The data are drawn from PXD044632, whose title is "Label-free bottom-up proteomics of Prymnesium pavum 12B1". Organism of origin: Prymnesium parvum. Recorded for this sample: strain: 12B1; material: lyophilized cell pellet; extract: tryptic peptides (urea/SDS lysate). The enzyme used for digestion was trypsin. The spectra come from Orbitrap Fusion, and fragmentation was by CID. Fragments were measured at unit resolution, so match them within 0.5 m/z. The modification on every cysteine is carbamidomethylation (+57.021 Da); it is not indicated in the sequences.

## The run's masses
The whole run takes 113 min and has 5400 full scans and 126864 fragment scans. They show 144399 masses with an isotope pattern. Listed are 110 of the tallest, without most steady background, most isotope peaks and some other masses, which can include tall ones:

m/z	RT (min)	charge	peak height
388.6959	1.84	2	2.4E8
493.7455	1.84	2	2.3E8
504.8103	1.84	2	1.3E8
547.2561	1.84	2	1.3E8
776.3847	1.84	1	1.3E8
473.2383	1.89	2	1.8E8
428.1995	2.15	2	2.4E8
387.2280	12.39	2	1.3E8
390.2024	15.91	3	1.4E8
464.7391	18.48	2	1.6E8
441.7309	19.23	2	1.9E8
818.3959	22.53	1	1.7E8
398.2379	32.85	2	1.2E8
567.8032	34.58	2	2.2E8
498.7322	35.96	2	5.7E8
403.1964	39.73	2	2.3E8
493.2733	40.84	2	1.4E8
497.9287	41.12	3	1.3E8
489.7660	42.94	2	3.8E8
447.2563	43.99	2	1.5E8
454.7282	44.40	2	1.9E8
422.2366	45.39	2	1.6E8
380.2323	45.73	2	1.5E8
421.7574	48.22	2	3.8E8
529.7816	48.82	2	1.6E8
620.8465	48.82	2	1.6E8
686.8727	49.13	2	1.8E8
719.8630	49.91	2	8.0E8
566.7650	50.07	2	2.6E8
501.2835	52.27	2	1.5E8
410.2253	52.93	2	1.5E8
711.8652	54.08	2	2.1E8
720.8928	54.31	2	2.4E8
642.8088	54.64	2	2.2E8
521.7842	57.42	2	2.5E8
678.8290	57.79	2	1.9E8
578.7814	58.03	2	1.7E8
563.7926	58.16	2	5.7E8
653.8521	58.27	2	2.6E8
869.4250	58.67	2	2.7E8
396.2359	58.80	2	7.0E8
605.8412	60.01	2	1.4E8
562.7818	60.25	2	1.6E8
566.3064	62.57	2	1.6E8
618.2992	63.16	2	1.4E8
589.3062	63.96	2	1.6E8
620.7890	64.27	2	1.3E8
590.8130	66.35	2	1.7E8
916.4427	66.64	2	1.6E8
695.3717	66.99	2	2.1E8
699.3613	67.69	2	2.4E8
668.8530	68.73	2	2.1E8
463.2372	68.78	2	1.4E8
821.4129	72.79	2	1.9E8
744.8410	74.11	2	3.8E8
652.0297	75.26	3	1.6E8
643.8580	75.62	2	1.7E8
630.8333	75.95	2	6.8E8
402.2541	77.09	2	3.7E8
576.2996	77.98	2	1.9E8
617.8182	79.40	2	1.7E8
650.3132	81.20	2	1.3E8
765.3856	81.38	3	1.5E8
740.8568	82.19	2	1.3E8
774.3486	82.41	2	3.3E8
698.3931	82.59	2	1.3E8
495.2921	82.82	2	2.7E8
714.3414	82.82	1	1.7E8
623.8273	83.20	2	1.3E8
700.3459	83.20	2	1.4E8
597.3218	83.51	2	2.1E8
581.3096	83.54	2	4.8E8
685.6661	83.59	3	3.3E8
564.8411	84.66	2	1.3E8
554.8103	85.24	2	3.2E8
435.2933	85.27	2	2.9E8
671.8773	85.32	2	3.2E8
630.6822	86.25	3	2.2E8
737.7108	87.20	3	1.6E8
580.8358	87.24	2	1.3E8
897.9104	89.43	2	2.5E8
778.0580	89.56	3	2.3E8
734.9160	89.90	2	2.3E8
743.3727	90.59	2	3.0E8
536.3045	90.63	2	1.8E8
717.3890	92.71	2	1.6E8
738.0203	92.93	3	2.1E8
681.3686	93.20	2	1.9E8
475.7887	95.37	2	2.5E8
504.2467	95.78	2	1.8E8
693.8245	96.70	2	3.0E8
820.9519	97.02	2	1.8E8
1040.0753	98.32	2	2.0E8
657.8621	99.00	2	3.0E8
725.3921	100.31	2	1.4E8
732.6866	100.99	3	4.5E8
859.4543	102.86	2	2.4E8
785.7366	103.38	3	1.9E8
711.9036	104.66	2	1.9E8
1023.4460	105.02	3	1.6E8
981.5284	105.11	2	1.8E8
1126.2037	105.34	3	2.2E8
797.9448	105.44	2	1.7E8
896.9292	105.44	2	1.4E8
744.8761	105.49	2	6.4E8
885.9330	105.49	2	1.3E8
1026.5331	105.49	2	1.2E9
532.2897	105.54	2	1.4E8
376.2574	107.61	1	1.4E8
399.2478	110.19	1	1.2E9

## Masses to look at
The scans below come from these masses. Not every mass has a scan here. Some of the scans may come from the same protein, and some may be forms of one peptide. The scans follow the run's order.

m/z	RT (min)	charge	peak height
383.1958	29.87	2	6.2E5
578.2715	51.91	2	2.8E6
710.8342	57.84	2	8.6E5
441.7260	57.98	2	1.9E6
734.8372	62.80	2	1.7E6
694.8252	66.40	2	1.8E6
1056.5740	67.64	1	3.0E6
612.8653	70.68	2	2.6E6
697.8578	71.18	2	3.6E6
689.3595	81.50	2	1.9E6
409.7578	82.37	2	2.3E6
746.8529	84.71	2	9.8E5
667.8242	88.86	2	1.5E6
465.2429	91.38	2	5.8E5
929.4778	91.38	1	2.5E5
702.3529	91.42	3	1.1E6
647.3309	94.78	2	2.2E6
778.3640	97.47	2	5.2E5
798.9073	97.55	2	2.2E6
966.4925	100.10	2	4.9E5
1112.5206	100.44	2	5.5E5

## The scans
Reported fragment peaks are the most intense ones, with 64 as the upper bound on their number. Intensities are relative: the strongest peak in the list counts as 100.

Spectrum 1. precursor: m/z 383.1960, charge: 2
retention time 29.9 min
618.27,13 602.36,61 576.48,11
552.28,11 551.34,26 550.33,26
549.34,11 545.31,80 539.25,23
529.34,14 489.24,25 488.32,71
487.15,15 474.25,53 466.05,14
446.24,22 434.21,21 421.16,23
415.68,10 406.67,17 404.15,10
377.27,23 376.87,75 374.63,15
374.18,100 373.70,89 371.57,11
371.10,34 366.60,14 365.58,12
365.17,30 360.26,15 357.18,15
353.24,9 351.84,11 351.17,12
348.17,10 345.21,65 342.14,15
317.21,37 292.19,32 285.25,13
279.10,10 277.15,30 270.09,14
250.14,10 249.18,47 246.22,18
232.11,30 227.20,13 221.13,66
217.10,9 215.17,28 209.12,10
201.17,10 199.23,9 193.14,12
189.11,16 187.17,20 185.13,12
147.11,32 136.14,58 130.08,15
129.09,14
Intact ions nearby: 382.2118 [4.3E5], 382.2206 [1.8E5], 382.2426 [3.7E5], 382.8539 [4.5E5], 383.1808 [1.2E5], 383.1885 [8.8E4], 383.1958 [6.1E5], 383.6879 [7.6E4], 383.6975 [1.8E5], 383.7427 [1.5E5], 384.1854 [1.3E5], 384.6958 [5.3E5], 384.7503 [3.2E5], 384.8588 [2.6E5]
Top candidate: YGAELGR
How sure: 95%
Fragment annotation: y2 at 232.11; y3 at 345.21; y4 at 474.25; y5 at 545.31; y6 at 602.36; b2 at 221.13; b3 at 292.19; b4 at 421.16; a2 at 193.14; p-H2O++ at 374.18

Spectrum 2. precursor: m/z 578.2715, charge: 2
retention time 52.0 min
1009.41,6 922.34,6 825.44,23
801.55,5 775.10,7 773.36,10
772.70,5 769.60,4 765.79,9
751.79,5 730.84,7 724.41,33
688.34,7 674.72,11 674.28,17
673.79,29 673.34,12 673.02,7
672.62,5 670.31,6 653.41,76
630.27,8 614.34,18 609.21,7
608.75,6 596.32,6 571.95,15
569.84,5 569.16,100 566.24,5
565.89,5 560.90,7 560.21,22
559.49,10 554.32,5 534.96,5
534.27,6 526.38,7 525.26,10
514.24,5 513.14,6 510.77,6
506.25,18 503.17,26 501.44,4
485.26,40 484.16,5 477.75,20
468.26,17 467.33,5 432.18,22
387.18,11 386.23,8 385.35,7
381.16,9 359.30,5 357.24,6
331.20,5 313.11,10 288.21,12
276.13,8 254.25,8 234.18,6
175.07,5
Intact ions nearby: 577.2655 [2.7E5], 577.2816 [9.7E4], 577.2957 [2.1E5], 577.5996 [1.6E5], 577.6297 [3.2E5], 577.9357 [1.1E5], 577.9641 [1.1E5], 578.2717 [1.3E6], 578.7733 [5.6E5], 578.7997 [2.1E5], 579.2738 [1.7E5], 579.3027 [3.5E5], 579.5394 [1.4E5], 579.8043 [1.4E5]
Top candidate: GSWTAGQSFSK
How sure: 99%
Fragment annotation: y2 at 234.18; y3 at 381.16; y4 at 468.26; y5 at 596.32; y6 at 653.41; y7 at 724.41; y8 at 825.44; y9++ at 506.25; b3 at 331.20; b4 at 432.18; b5 at 503.17; b6 at 560.21; b7 at 688.34; b9 at 922.34; b10 at 1009.41; b3-H2O at 313.11; b5-H2O at 485.26; b7-H2O at 670.31; p-H2O++ at 569.16

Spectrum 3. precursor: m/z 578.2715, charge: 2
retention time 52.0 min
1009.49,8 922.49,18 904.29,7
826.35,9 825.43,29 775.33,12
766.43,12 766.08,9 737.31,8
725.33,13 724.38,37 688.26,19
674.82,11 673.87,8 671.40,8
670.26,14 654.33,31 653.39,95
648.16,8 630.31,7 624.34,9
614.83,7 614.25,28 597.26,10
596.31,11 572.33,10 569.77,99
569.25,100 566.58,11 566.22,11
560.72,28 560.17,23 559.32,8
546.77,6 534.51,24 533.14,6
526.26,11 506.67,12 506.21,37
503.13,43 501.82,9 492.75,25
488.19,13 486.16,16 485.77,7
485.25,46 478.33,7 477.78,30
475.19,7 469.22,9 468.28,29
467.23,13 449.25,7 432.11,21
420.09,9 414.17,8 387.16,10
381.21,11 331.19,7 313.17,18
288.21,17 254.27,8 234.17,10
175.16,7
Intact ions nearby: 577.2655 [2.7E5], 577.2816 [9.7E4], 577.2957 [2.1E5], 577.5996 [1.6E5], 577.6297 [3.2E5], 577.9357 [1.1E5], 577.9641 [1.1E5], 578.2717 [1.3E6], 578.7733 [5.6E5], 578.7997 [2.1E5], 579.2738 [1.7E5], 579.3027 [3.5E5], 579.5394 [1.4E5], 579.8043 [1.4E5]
Same precursor as scan 2 and at about the same time. The peaks in common include scan 2's y2, y3, y4, y5, y6, y7, y8 and y9++.
Top candidate: GSWTAGQSFSK
How sure: 99%
Fragment annotation: y2 at 234.17; y3 at 381.21; y4 at 468.28; y5 at 596.31; y6 at 653.39; y7 at 724.38; y8 at 825.43; y9++ at 506.21; b3 at 331.19; b4 at 432.11; b5 at 503.13; b6 at 560.17; b7 at 688.26; b8 at 775.33; b9 at 922.49; b10 at 1009.49; b3-H2O at 313.17; b4-H2O at 414.17; b5-H2O at 485.25; b7-H2O at 670.26; b9-H2O at 904.29; a5 at 475.19; p-H2O++ at 569.25; y4 isotope at 469.22; y6 isotope at 654.33; y7 isotope at 725.33; y8 isotope at 826.35

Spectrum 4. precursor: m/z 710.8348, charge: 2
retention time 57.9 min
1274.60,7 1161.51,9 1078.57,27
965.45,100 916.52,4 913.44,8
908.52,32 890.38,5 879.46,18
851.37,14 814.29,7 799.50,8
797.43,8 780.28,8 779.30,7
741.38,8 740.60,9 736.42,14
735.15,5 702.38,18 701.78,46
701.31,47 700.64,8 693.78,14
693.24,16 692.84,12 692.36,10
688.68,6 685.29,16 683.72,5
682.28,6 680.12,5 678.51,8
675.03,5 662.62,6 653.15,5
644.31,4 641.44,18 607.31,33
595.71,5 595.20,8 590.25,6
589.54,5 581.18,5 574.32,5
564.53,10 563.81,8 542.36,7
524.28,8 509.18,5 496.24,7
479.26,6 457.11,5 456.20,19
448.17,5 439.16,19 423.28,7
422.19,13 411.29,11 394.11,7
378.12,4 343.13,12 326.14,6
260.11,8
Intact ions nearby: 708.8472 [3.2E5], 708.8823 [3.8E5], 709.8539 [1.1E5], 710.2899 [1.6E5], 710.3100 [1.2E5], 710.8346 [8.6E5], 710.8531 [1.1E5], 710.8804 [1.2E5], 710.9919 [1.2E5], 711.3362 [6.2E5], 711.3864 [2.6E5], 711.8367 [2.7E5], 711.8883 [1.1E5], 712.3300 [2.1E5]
Top candidate: NGGNLGGDEPSYLK
How sure: 99%
Fragment annotation: y2 at 260.11; y3 at 423.28; y5 at 607.31; y6 at 736.42; y7 at 851.37; y8 at 908.52; y9 at 965.45; y10 at 1078.57; b4 at 343.13; b5 at 456.20; b8 at 685.29; b9 at 814.29; b12 at 1161.51; b13 at 1274.60; y5-NH3 at 590.25; y8-H2O at 890.38; b4-NH3 at 326.14; b5-NH3 at 439.16; b6-NH3 at 496.24; b9-NH3 at 797.43; a7 at 542.36; p-H2O++ at 701.78; b5 isotope at 457.11

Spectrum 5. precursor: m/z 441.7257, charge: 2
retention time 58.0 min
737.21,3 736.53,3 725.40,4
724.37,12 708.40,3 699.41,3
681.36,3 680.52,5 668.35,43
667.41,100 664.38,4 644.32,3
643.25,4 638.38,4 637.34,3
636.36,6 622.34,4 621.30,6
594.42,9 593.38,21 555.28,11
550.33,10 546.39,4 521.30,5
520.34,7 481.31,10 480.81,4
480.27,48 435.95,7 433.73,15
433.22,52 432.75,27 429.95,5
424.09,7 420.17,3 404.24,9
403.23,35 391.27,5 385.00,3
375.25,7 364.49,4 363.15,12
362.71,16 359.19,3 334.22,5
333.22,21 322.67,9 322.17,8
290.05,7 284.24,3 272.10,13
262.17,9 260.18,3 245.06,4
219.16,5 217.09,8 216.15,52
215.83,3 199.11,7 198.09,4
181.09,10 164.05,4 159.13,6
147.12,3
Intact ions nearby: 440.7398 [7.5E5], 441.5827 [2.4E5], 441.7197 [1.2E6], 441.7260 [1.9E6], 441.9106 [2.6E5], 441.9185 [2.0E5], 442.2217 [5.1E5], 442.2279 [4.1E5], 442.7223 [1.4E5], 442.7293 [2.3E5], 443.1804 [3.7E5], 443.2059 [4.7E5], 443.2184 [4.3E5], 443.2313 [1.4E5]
Top candidate: ASMLFASR
How sure: 99%
Fragment annotation: y3 at 333.22; y4 at 480.27; y5 at 593.38; y6 at 724.37; y6++ at 362.71; b2 at 159.13; b3 at 290.05; b4 at 403.23; b5 at 550.33; b6 at 621.30; b7 at 708.40; b3-H2O at 272.10; a4 at 375.25; y2 or a3 at 262.17; p-H2O++ at 433.22; b4 isotope at 404.24; y5 isotope at 594.42; y6 isotope at 725.40

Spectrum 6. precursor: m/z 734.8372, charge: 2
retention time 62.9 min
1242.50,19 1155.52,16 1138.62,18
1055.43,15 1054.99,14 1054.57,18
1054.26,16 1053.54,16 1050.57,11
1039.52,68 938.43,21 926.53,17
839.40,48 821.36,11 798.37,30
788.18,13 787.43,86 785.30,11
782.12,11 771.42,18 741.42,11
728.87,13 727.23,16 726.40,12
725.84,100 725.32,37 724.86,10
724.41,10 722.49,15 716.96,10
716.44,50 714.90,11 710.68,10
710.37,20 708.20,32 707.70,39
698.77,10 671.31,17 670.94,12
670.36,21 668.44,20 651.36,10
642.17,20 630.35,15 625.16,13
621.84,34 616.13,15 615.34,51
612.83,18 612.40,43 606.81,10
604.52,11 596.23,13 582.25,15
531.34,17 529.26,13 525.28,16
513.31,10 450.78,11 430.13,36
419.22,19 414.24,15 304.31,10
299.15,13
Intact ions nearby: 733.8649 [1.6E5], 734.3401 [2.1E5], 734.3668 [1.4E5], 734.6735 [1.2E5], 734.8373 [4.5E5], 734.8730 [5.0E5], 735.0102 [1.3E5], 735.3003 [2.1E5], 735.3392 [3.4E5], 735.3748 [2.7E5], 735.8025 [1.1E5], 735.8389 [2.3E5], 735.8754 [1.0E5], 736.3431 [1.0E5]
Top candidate: GAAMVTVEQYDER
How sure: 99%
Fragment annotation: y2 at 304.31; y3 at 419.22; y4 at 582.25; y5 at 710.37; y6 at 839.40; y7 at 938.43; y8 at 1039.52; y9 at 1138.62; y11++ at 670.94; b5 at 430.13; b6 at 531.34; b7 at 630.35; b10 at 1050.57; y6-H2O at 821.36; b6-H2O at 513.31; b7-H2O at 612.40; b8-H2O at 741.42; p-H2O++ at 725.84

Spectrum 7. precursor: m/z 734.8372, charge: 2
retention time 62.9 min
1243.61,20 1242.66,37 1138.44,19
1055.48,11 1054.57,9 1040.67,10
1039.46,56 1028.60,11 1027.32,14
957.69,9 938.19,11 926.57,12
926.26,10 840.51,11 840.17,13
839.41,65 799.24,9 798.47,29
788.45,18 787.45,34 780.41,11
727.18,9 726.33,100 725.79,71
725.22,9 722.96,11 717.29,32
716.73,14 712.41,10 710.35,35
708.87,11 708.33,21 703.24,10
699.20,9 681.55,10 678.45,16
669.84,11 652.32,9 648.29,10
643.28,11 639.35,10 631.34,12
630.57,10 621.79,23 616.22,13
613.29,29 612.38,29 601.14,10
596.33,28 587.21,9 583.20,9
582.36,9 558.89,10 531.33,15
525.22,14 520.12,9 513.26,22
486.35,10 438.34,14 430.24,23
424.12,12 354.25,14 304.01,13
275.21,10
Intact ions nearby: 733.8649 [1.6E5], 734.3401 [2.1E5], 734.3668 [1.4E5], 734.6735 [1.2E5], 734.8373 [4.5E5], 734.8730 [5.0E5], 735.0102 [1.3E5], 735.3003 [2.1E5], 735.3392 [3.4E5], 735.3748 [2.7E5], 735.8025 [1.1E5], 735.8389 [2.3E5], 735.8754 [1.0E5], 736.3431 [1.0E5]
Same precursor as scan 6 and at about the same time. The peaks in common include scan 6's b5, b6, y4, y5, y6, y8 and y9.
Top candidate: GAAMVTVEQYDER
How sure: 99%
Fragment annotation: y4 at 582.36; y5 at 710.35; y6 at 839.41; y8 at 1039.46; y9 at 1138.44; b5 at 430.24; b6 at 531.33; b6-H2O at 513.26; b7-H2O at 612.38; p-H2O++ at 726.33

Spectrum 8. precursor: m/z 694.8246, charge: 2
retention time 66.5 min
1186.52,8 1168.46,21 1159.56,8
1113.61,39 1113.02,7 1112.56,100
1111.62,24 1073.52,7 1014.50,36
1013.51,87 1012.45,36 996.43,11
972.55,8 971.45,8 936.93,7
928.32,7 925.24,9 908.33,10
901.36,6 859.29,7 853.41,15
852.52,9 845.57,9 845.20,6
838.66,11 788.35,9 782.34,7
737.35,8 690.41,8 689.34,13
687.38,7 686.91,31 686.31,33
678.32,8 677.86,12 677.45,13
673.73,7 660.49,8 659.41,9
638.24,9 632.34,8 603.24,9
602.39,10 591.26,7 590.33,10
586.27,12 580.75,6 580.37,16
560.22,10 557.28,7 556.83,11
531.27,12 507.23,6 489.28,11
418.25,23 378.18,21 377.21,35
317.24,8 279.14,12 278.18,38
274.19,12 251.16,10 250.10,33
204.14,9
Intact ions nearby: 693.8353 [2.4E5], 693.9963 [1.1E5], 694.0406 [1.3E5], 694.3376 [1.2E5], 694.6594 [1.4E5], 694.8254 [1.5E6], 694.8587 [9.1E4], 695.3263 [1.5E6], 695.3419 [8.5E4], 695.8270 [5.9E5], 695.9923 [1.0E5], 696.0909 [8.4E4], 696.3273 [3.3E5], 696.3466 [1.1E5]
Top candidate: NYVCYEAATIGK
How sure: 99%
Fragment annotation: y2 at 204.14; y3 at 317.24; y4 at 418.25; y5 at 489.28; y6 at 560.22; y7 at 689.34; y8 at 852.52; y9 at 1012.45; y9++ at 507.23; y10 at 1111.62; b2 at 278.18; b3 at 377.21; b8 at 971.45; b10-NH3 at 1168.46; a2 at 250.10; y7 isotope at 690.41

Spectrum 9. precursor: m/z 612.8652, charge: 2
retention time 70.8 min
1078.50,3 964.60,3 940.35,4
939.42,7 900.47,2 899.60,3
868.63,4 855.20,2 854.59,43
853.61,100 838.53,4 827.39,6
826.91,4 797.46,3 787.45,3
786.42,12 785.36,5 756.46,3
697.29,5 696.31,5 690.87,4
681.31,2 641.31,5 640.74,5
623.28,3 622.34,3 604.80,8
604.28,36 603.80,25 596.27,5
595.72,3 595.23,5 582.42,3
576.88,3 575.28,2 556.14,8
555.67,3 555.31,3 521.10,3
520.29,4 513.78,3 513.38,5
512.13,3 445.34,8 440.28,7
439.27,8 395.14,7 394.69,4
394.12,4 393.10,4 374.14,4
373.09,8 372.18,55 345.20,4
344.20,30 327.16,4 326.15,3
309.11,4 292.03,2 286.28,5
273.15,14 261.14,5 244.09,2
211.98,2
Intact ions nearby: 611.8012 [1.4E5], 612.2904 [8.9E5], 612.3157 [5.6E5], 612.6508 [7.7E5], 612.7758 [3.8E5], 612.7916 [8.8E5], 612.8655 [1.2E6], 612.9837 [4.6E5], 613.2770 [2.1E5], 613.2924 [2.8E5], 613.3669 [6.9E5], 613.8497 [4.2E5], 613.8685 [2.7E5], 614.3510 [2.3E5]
Top candidate: ASNVPIVVAINK
How sure: 99%
Fragment annotation: y2 at 261.14; y4 at 445.34; y7 at 756.46; y8 at 853.61; b3 at 273.15; b4 at 372.18; b6 at 582.42; b10 at 964.60; a4 at 344.20; p-H2O++ at 604.28; b4 isotope at 373.09; y8 isotope at 854.59

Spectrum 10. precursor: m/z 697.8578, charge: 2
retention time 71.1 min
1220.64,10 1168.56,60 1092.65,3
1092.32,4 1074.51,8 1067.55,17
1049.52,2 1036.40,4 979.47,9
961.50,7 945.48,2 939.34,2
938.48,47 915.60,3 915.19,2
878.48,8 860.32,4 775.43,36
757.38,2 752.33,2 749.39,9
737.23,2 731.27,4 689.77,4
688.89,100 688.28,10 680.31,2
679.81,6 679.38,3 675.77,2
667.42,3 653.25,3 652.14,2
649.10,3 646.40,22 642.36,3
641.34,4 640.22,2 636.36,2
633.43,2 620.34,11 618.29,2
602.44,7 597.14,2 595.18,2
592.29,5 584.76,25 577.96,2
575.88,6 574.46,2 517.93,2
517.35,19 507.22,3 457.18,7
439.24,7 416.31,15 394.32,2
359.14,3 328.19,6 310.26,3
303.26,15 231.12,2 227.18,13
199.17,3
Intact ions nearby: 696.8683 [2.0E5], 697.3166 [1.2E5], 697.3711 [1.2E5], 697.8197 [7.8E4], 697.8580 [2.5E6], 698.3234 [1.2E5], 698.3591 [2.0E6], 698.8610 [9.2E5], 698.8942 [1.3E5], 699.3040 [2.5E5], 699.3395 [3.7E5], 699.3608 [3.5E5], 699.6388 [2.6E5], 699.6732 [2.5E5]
Top candidate: ILTEYEETLQR
How sure: 99%
Fragment annotation: y2 at 303.26; y3 at 416.31; y4 at 517.35; y5 at 646.40; y6 at 775.43; y7 at 938.48; y8 at 1067.55; y9 at 1168.56; y9++ at 584.76; y10++ at 641.34; b2 at 227.18; b3 at 328.19; b4 at 457.18; b5 at 620.34; b6 at 749.39; b7 at 878.48; b8 at 979.47; b9 at 1092.65; b10 at 1220.64; y6-H2O at 757.38; y8-H2O at 1049.52; b3-H2O at 310.26; b4-H2O at 439.24; b5-H2O at 602.44; b8-H2O at 961.50; b9-H2O at 1074.51; a2 at 199.17; p-H2O++ at 688.89; y7 isotope at 939.34

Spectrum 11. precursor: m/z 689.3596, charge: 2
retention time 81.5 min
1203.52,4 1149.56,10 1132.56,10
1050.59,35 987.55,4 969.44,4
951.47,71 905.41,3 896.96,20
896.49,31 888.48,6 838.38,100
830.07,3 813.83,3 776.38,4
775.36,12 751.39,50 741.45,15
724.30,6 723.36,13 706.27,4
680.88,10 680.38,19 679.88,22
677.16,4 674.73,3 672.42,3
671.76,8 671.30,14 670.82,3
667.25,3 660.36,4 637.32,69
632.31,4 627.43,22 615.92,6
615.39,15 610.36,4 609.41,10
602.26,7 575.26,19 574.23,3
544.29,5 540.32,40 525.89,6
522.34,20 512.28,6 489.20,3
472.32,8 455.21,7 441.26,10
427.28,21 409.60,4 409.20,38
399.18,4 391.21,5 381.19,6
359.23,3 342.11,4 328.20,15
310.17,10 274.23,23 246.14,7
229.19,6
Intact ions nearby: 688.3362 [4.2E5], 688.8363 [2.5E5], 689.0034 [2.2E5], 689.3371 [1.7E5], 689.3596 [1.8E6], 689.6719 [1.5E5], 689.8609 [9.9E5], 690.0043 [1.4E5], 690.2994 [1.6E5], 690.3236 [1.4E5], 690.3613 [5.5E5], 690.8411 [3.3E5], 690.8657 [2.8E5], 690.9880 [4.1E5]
Top candidate: EVVVLSNPMYAR
How sure: 99%
Fragment annotation: y2 at 246.14; y3 at 409.20; y5 at 637.32; y6 at 751.39; y7 at 838.38; y8 at 951.47; y9 at 1050.59; y9++ at 525.89; y10 at 1149.56; y10++ at 575.26; b3 at 328.20; b4 at 427.28; b6 at 627.43; b7 at 741.45; b9 at 969.44; b10 at 1132.56; b11 at 1203.52; y3-H2O at 391.21; b3-H2O at 310.17; b5-H2O at 522.34; b6-H2O at 609.41; b7-H2O at 723.36; a4 at 399.18; a5 at 512.28; b5 or y4 at 540.32; p-H2O++ at 680.38

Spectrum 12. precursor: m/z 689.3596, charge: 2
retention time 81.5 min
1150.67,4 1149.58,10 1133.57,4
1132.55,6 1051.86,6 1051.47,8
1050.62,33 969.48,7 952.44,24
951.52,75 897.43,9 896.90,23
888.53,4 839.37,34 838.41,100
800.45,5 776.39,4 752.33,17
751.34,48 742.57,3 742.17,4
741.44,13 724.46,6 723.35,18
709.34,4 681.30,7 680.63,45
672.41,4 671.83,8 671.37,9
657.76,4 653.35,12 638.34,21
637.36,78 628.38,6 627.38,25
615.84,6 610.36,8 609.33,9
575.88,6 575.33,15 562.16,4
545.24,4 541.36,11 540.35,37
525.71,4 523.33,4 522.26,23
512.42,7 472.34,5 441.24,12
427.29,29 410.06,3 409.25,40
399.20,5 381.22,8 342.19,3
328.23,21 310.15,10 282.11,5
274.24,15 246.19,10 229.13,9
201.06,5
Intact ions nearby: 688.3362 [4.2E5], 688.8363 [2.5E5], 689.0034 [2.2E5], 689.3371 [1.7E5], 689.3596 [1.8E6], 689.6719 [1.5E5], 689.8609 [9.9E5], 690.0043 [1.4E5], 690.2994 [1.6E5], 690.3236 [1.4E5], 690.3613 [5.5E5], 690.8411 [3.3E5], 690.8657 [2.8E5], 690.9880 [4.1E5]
The same precursor as scan 11 and at about the same time. The peaks in common include scan 11's y5, y6, y7, y8, y9, y9++, y10 and y10++.
Top candidate: EVVVLSNPMYAR
How sure: 99%
Fragment annotation: y2 at 246.19; y3 at 409.25; y5 at 637.36; y6 at 751.34; y7 at 838.41; y8 at 951.52; y9 at 1050.62; y9++ at 525.71; y10 at 1149.58; y10++ at 575.33; b2 at 229.13; b3 at 328.23; b4 at 427.29; b6 at 627.38; b7 at 741.44; b9 at 969.48; b10 at 1132.55; b3-H2O at 310.15; b6-H2O at 609.33; b7-H2O at 723.35; a2 at 201.06; a4 at 399.20; a5 at 512.42; y4-H2O or b5-H2O at 522.26; b5 or y4 at 540.35; p-H2O++ at 680.63; y3 isotope at 410.06; b6 isotope at 628.38; y5 isotope at 638.34; y6 isotope at 752.33; y7 isotope at 839.37; y8 isotope at 952.44; y9 isotope at 1051.47; b10 isotope at 1133.57; y10 isotope at 1150.67

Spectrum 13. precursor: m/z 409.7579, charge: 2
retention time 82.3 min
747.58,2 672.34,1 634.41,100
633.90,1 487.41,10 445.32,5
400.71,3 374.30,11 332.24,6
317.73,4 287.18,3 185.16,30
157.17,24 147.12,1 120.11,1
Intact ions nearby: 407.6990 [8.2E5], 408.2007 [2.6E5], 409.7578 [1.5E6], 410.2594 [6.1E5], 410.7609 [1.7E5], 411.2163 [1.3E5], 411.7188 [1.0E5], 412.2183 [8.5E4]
Top candidate: ALFLGGLK
How sure: 99%
Fragment annotation: y1 at 147.12; y4 at 374.30; y5 at 487.41; y6 at 634.41; y6++ at 317.73; b2 at 185.16; b3 at 332.24; b4 at 445.32; a2 at 157.17; p-H2O++ at 400.71; imm F at 120.11

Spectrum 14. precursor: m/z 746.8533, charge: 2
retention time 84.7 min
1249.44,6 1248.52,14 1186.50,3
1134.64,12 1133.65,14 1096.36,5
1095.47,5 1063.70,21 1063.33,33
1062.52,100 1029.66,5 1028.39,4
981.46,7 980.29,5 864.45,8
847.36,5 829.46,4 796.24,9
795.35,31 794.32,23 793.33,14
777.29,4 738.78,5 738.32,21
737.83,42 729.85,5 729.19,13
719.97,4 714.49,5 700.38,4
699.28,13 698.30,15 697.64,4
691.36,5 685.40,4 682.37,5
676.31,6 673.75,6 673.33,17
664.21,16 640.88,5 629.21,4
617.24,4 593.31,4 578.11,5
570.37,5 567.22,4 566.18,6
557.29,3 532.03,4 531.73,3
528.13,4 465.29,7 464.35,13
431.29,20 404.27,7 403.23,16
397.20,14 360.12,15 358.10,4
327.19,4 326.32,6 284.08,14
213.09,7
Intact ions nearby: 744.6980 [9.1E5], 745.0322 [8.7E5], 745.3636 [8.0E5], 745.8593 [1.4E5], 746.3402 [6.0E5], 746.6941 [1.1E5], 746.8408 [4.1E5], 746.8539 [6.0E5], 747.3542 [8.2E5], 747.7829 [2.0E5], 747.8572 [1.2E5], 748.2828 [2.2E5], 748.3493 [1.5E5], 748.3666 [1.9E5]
Top candidate: FPDAPTAEAEAFAR
How sure: 99%
Fragment annotation: y4 at 464.35; y5 at 593.31; y6 at 664.21; y7 at 793.33; y7++ at 397.20; y8 at 864.45; y10 at 1062.52; y10++ at 531.73; y11 at 1133.65; y12 at 1248.52; y13++ at 673.33; b3 at 360.12; b4 at 431.29; b5 at 528.13; b6 at 629.21; b8 at 829.46; y8-NH3 at 847.36; b7-H2O at 682.37; a4 at 403.23; p-H2O++ at 737.83; y10 isotope at 1063.33; y11 isotope at 1134.64; y12 isotope at 1249.44

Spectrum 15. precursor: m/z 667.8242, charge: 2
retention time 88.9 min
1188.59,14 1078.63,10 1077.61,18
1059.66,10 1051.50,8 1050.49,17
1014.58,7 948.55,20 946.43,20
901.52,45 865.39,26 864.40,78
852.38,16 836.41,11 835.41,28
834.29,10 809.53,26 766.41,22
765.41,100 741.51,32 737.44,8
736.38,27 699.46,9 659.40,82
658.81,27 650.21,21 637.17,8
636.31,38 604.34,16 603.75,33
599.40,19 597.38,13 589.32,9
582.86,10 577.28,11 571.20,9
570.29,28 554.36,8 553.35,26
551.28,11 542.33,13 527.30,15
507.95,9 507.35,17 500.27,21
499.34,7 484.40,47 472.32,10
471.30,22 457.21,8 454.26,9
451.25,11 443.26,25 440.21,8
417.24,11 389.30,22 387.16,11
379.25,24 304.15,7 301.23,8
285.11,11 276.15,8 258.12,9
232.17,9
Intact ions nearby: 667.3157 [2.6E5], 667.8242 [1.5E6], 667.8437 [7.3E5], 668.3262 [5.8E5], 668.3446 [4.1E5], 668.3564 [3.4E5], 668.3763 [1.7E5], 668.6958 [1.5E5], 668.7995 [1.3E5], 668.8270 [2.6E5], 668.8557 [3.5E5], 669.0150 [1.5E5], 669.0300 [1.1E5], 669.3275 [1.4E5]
Top candidate: IGNWVEEQFGR
How sure: 99%
Fragment annotation: y2 at 232.17; y3 at 379.25; y4 at 507.35; y5 at 636.31; y6 at 765.41; y7 at 864.40; y8 at 1050.49; y9++ at 582.86; b3 at 285.11; b4 at 471.30; b5 at 570.29; b6 at 699.46; b4-NH3 at 454.26; b5-NH3 at 553.35; a4 at 443.26; a5 at 542.33; p-H2O++ at 658.81; b5-NH3 isotope at 554.36; b5 isotope at 571.20; y5 isotope at 637.17; y6 isotope at 766.41; y7 isotope at 865.39; y8 isotope at 1051.50

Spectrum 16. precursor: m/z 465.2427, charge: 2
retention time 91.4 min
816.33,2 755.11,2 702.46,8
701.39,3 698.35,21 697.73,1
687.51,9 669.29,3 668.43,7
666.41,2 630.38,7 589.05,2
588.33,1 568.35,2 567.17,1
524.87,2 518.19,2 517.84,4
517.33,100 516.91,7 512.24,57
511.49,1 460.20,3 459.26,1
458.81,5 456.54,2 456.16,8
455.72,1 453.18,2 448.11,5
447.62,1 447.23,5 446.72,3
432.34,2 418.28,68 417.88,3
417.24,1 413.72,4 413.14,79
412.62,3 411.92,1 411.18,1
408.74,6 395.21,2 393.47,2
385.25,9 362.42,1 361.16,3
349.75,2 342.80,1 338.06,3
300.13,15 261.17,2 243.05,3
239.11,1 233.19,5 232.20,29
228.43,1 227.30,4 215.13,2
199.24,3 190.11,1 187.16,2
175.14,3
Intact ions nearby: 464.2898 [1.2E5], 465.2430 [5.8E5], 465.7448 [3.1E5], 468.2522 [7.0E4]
Top candidate: [Acetyl]-AEGIVWGR
How sure: 99%
Fragment annotation: y1 at 175.14; y2 at 232.20; y3 at 418.28; y4 at 517.33; y5 at 630.38; y6 at 687.51; y7++ at 408.74; b2 at 243.05; b3 at 300.13; b4 at 413.14; b5 at 512.24; b6 at 698.35; a4 at 385.25; p-H2O++ at 456.16

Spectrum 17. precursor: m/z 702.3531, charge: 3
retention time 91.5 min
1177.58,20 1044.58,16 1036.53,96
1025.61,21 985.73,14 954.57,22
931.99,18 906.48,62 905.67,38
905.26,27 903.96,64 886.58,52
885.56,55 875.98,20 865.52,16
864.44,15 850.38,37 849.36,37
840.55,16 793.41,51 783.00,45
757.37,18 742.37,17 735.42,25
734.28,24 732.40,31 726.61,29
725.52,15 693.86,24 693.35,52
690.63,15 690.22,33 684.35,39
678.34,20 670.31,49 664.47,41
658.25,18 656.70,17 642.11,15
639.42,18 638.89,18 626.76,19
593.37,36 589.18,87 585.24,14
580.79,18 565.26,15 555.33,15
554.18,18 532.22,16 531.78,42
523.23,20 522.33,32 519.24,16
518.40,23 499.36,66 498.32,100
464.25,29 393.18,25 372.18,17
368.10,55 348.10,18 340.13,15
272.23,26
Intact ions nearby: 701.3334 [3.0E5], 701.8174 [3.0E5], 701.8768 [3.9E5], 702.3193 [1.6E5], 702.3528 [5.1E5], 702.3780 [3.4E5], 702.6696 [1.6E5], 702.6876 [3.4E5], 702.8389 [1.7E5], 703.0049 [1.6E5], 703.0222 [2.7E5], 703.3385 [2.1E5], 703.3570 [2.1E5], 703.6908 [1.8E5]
Against scan 14, the neutral mass is about 612.35 Da heavier. Shared peaks include scan 14's y4, y5, y6, y7, y8 and y10++.
Top candidate: ELIEKFPDAPTAEAEAFAR
How sure: 90%
Fragment annotation: y3 at 393.18; y4 at 464.25; y5 at 593.37; y6 at 664.47; y7 at 793.41; y8 at 864.44; y10++ at 531.78; y17++ at 931.99; b9++ at 522.33; b14++ at 757.37; b6-H2O at 742.37; b7-NH3 at 840.55; b8-H2O at 954.57; b9-H2O at 1025.61

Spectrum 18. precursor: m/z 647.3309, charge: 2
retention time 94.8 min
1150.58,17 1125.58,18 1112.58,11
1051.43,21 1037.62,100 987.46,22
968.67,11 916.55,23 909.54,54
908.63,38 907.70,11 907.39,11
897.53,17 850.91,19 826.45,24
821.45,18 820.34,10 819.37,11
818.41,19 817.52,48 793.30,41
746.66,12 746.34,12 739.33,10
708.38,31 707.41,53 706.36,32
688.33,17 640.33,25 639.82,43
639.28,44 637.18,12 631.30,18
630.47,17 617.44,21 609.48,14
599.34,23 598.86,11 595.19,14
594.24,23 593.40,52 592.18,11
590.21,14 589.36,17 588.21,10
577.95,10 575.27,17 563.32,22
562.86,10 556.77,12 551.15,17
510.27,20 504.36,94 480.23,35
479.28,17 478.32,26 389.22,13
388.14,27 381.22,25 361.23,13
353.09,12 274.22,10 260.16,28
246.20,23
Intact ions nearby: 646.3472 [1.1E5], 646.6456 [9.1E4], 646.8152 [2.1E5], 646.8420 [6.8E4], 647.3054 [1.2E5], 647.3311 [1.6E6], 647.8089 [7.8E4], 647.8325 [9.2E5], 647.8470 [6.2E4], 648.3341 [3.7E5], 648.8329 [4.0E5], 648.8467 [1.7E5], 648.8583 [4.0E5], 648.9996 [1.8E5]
Top candidate: VAGCSILDGFVR
How sure: 90%
Fragment annotation: y2 at 274.22; y4 at 478.32; y5 at 593.40; y6 at 706.36; b4 at 388.14; b6 at 588.21; y5-H2O at 575.27; p-NH3++ at 639.28; y5 isotope at 594.24

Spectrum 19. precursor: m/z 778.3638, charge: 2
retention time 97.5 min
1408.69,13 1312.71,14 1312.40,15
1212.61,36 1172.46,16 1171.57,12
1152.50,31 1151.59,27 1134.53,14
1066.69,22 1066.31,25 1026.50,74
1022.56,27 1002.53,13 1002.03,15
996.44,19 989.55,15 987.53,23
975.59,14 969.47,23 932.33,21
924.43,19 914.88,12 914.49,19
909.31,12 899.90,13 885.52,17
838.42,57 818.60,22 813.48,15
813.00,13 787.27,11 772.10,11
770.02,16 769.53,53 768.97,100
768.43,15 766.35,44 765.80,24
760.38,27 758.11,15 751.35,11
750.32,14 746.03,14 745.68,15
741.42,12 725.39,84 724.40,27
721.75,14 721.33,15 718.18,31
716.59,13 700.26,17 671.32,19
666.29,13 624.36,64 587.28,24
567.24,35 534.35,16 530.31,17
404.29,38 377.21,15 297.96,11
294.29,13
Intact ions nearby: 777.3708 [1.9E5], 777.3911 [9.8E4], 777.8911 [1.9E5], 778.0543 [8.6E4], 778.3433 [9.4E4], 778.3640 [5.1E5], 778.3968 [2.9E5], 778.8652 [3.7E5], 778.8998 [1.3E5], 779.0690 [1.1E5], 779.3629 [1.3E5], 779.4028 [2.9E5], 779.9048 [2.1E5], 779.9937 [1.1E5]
Top candidate: ITEWGMLTGYCPK
How sure: 99%
Fragment annotation: y3 at 404.29; y4 at 567.24; y5 at 624.36; y6 at 725.39; y7 at 838.42; y8 at 969.47; y9 at 1026.50; y10 at 1212.61; y11++ at 671.32; b4 at 530.31; b5 at 587.28; b8 at 932.33; b9 at 989.55; b10 at 1152.50; b11 at 1312.71; b6-H2O at 700.26; b7-H2O at 813.48; b8-H2O at 914.49; b10-H2O at 1134.53; p-H2O++ at 768.97

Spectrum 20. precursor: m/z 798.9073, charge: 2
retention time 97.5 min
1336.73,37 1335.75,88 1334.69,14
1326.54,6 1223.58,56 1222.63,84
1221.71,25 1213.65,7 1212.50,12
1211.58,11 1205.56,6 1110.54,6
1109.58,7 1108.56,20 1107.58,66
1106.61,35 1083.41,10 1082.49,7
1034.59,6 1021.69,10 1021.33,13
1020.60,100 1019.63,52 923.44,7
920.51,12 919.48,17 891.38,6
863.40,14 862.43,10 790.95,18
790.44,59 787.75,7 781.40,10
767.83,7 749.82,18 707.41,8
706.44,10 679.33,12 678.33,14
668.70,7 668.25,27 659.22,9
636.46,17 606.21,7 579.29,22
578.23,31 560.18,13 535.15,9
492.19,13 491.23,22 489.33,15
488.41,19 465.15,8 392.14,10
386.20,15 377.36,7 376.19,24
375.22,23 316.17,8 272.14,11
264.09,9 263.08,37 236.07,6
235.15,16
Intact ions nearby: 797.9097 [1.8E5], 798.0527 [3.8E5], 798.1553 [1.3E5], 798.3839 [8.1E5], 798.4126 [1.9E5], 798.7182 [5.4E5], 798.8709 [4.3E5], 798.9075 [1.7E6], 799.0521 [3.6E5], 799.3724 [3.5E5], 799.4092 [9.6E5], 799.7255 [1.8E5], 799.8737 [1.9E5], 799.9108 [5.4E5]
Top candidate: VYLDSPSEAFILDK
How sure: 99%
Fragment annotation: y3 at 375.22; y4 at 488.41; y6 at 706.44; y9 at 1019.63; y10 at 1106.61; y11 at 1221.71; y12 at 1334.69; b2 at 263.08; b3 at 376.19; b4 at 491.23; b5 at 578.23; b8 at 891.38; b11 at 1222.63; b12 at 1335.75; b5-H2O at 560.18; b11-NH3 at 1205.56; a2 at 235.15; a8 at 863.40; b3 isotope at 377.36; b11 isotope at 1223.58; b12 isotope at 1336.73

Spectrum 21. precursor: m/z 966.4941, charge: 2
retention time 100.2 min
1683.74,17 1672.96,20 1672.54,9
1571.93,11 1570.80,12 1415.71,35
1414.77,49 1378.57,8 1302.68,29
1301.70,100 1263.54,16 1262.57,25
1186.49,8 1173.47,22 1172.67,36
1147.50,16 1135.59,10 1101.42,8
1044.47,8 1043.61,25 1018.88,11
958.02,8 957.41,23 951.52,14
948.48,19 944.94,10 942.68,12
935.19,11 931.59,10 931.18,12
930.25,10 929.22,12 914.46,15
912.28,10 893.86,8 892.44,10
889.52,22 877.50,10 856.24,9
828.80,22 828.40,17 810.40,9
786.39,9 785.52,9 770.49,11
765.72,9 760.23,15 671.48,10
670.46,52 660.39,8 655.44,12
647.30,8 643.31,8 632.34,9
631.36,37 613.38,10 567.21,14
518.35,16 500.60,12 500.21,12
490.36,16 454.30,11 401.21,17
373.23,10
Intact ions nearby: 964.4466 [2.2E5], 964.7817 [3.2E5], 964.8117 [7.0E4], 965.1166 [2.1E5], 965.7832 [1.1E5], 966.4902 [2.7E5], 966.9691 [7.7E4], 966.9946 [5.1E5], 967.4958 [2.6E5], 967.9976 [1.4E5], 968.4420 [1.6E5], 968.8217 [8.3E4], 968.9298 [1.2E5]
Top candidate: TM[Oxidation]LGVIEEEEDPSLLIK
How sure: 99%
Fragment annotation: y3 at 373.23; y6 at 670.46; y7 at 785.52; y8 at 914.46; y9 at 1043.61; y10 at 1172.67; y11 at 1301.70; y12 at 1414.77; y14 at 1570.80; b5 at 518.35; b6 at 631.36; b8 at 889.52; b10 at 1147.50; b11 at 1262.57; b15 at 1672.96; b4-H2O at 401.21; b5-H2O at 500.21; b6-H2O at 613.38; a5 at 490.36; p-H2O++ at 957.41; b6 isotope at 632.34; y6 isotope at 671.48; y9 isotope at 1044.47; b11 isotope at 1263.54; y11 isotope at 1302.68; y12 isotope at 1415.71; y14 isotope at 1571.93

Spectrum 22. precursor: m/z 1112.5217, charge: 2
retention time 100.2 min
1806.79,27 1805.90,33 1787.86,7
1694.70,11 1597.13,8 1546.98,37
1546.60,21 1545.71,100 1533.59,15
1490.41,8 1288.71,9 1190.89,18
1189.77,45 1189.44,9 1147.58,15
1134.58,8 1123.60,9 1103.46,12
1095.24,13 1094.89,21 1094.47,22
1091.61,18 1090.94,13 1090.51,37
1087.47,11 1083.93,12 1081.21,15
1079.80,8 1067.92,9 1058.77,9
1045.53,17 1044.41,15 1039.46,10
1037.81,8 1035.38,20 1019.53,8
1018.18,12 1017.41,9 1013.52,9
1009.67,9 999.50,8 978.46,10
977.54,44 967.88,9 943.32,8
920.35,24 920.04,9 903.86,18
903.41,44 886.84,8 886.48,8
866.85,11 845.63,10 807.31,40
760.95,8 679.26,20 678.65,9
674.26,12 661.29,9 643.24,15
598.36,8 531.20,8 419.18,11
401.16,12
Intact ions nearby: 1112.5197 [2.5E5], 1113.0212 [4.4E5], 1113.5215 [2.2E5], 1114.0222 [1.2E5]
Top candidate: TSTEPYPCVVLGLTDDEATR
How sure: 99%
Fragment annotation: y7 at 807.31; y8 at 920.35; y9 at 977.54; y10 at 1090.51; y11 at 1189.77; y12 at 1288.71; y14 at 1545.71; y16 at 1805.90; y17++ at 967.88; b4 at 419.18; b6 at 679.26; b9 at 1035.38; b10 at 1134.58; y16-H2O at 1787.86; b4-H2O at 401.16; b6-H2O at 661.29; b9-H2O at 1017.41; y16++ or y8-NH3 at 903.41; p-H2O++ at 1103.46; y9 isotope at 978.46; y11 isotope at 1190.89; y14 isotope at 1546.60; y16 isotope at 1806.79

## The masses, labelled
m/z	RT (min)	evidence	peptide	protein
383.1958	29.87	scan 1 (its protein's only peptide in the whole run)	YGAELGR	Tyrosine specific protein phosphatases domain-containing protein (A0AB34JMQ2) (rests on one peptide)
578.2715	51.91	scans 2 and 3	GSWTAGQSFSK	glucose-6-phosphate 1-epimerase (A0AB34JSC0)
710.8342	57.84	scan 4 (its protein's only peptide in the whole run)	NGGNLGGDEPSYLK	Protochlorophyllide reductase (A0AB34JIZ8) (rests on one peptide)
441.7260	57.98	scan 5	ASMLFASR	Translation initiation factor IF-2, chloroplastic (A0AB34IRM9)
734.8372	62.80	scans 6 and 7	GAAMVTVEQYDER	Lysine decarboxylase (A0AB34JWA0)
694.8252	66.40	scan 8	NYVCYEAATIGK	glucose-6-phosphate 1-epimerase (A0AB34JSC0)
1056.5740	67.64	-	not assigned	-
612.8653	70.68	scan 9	ASNVPIVVAINK	Translation initiation factor IF-2, chloroplastic (A0AB34IRM9)
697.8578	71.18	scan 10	ILTEYEETLQR	Lysine decarboxylase (A0AB34JWA0)
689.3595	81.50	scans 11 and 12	EVVVLSNPMYAR	Translation initiation factor IF-2, chloroplastic (A0AB34IRM9)
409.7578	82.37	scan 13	ALFLGGLK	Translation initiation factor IF-2, chloroplastic (A0AB34IRM9)
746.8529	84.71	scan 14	FPDAPTAEAEAFAR	Transmembrane protein 242 (A0AB34JBF5)
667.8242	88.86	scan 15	IGNWVEEQFGR	Uncharacterized protein (A0AB34JP86)
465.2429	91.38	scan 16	[Acetyl]-AEGIVWGR	Uncharacterized protein (A0AB34JP86)
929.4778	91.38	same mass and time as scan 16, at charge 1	[Acetyl]-AEGIVWGR	Uncharacterized protein (A0AB34JP86)
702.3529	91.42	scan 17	ELIEKFPDAPTAEAEAFAR	Transmembrane protein 242 (A0AB34JBF5)
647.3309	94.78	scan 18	VAGCSILDGFVR	Translation initiation factor IF-2, chloroplastic (A0AB34IRM9)
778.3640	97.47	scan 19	ITEWGMLTGYCPK	Lysine decarboxylase (A0AB34JWA0)
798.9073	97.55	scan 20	VYLDSPSEAFILDK	glucose-6-phosphate 1-epimerase (A0AB34JSC0)
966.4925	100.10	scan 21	TM[Oxidation]LGVIEEEEDPSLLIK	Translation initiation factor IF-2, chloroplastic (A0AB34IRM9)
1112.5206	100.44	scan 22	TSTEPYPCVVLGLTDDEATR	glucose-6-phosphate 1-epimerase (A0AB34JSC0)

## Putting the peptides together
- Scans 2, 3, 8, 20 and 22: 4 peptides of glucose-6-phosphate 1-epimerase (AB1Y20_018758, A0AB34JSC0). These scans cover residues 93-112, 201-214, 253-264 and 272-282 of its 295 residues.
- Scans 5, 9, 11, 12, 13, 18 and 21: 6 peptides of Translation initiation factor IF-2, chloroplastic (AB1Y20_008484, A0AB34IRM9). These scans cover residues 64-75, 268-284, 386-397, 564-571, 577-584 and 723-734 of its 810 residues.
- Scans 6, 7, 10 and 19: 3 peptides of Lysine decarboxylase (AB1Y20_019862, A0AB34JWA0). These scans cover residues 46-56, 131-143 and 221-233 of its 379 residues.
- Scans 14 and 17: 2 peptides of Transmembrane protein 242 (AB1Y20_002569, A0AB34JBF5). These scans cover residues 52-70 of its 190 residues.
- Scans 15 and 16: 2 peptides of Uncharacterized protein (AB1Y20_017389, A0AB34JP86). These scans cover residues 2-9 and 30-40 of its 178 residues.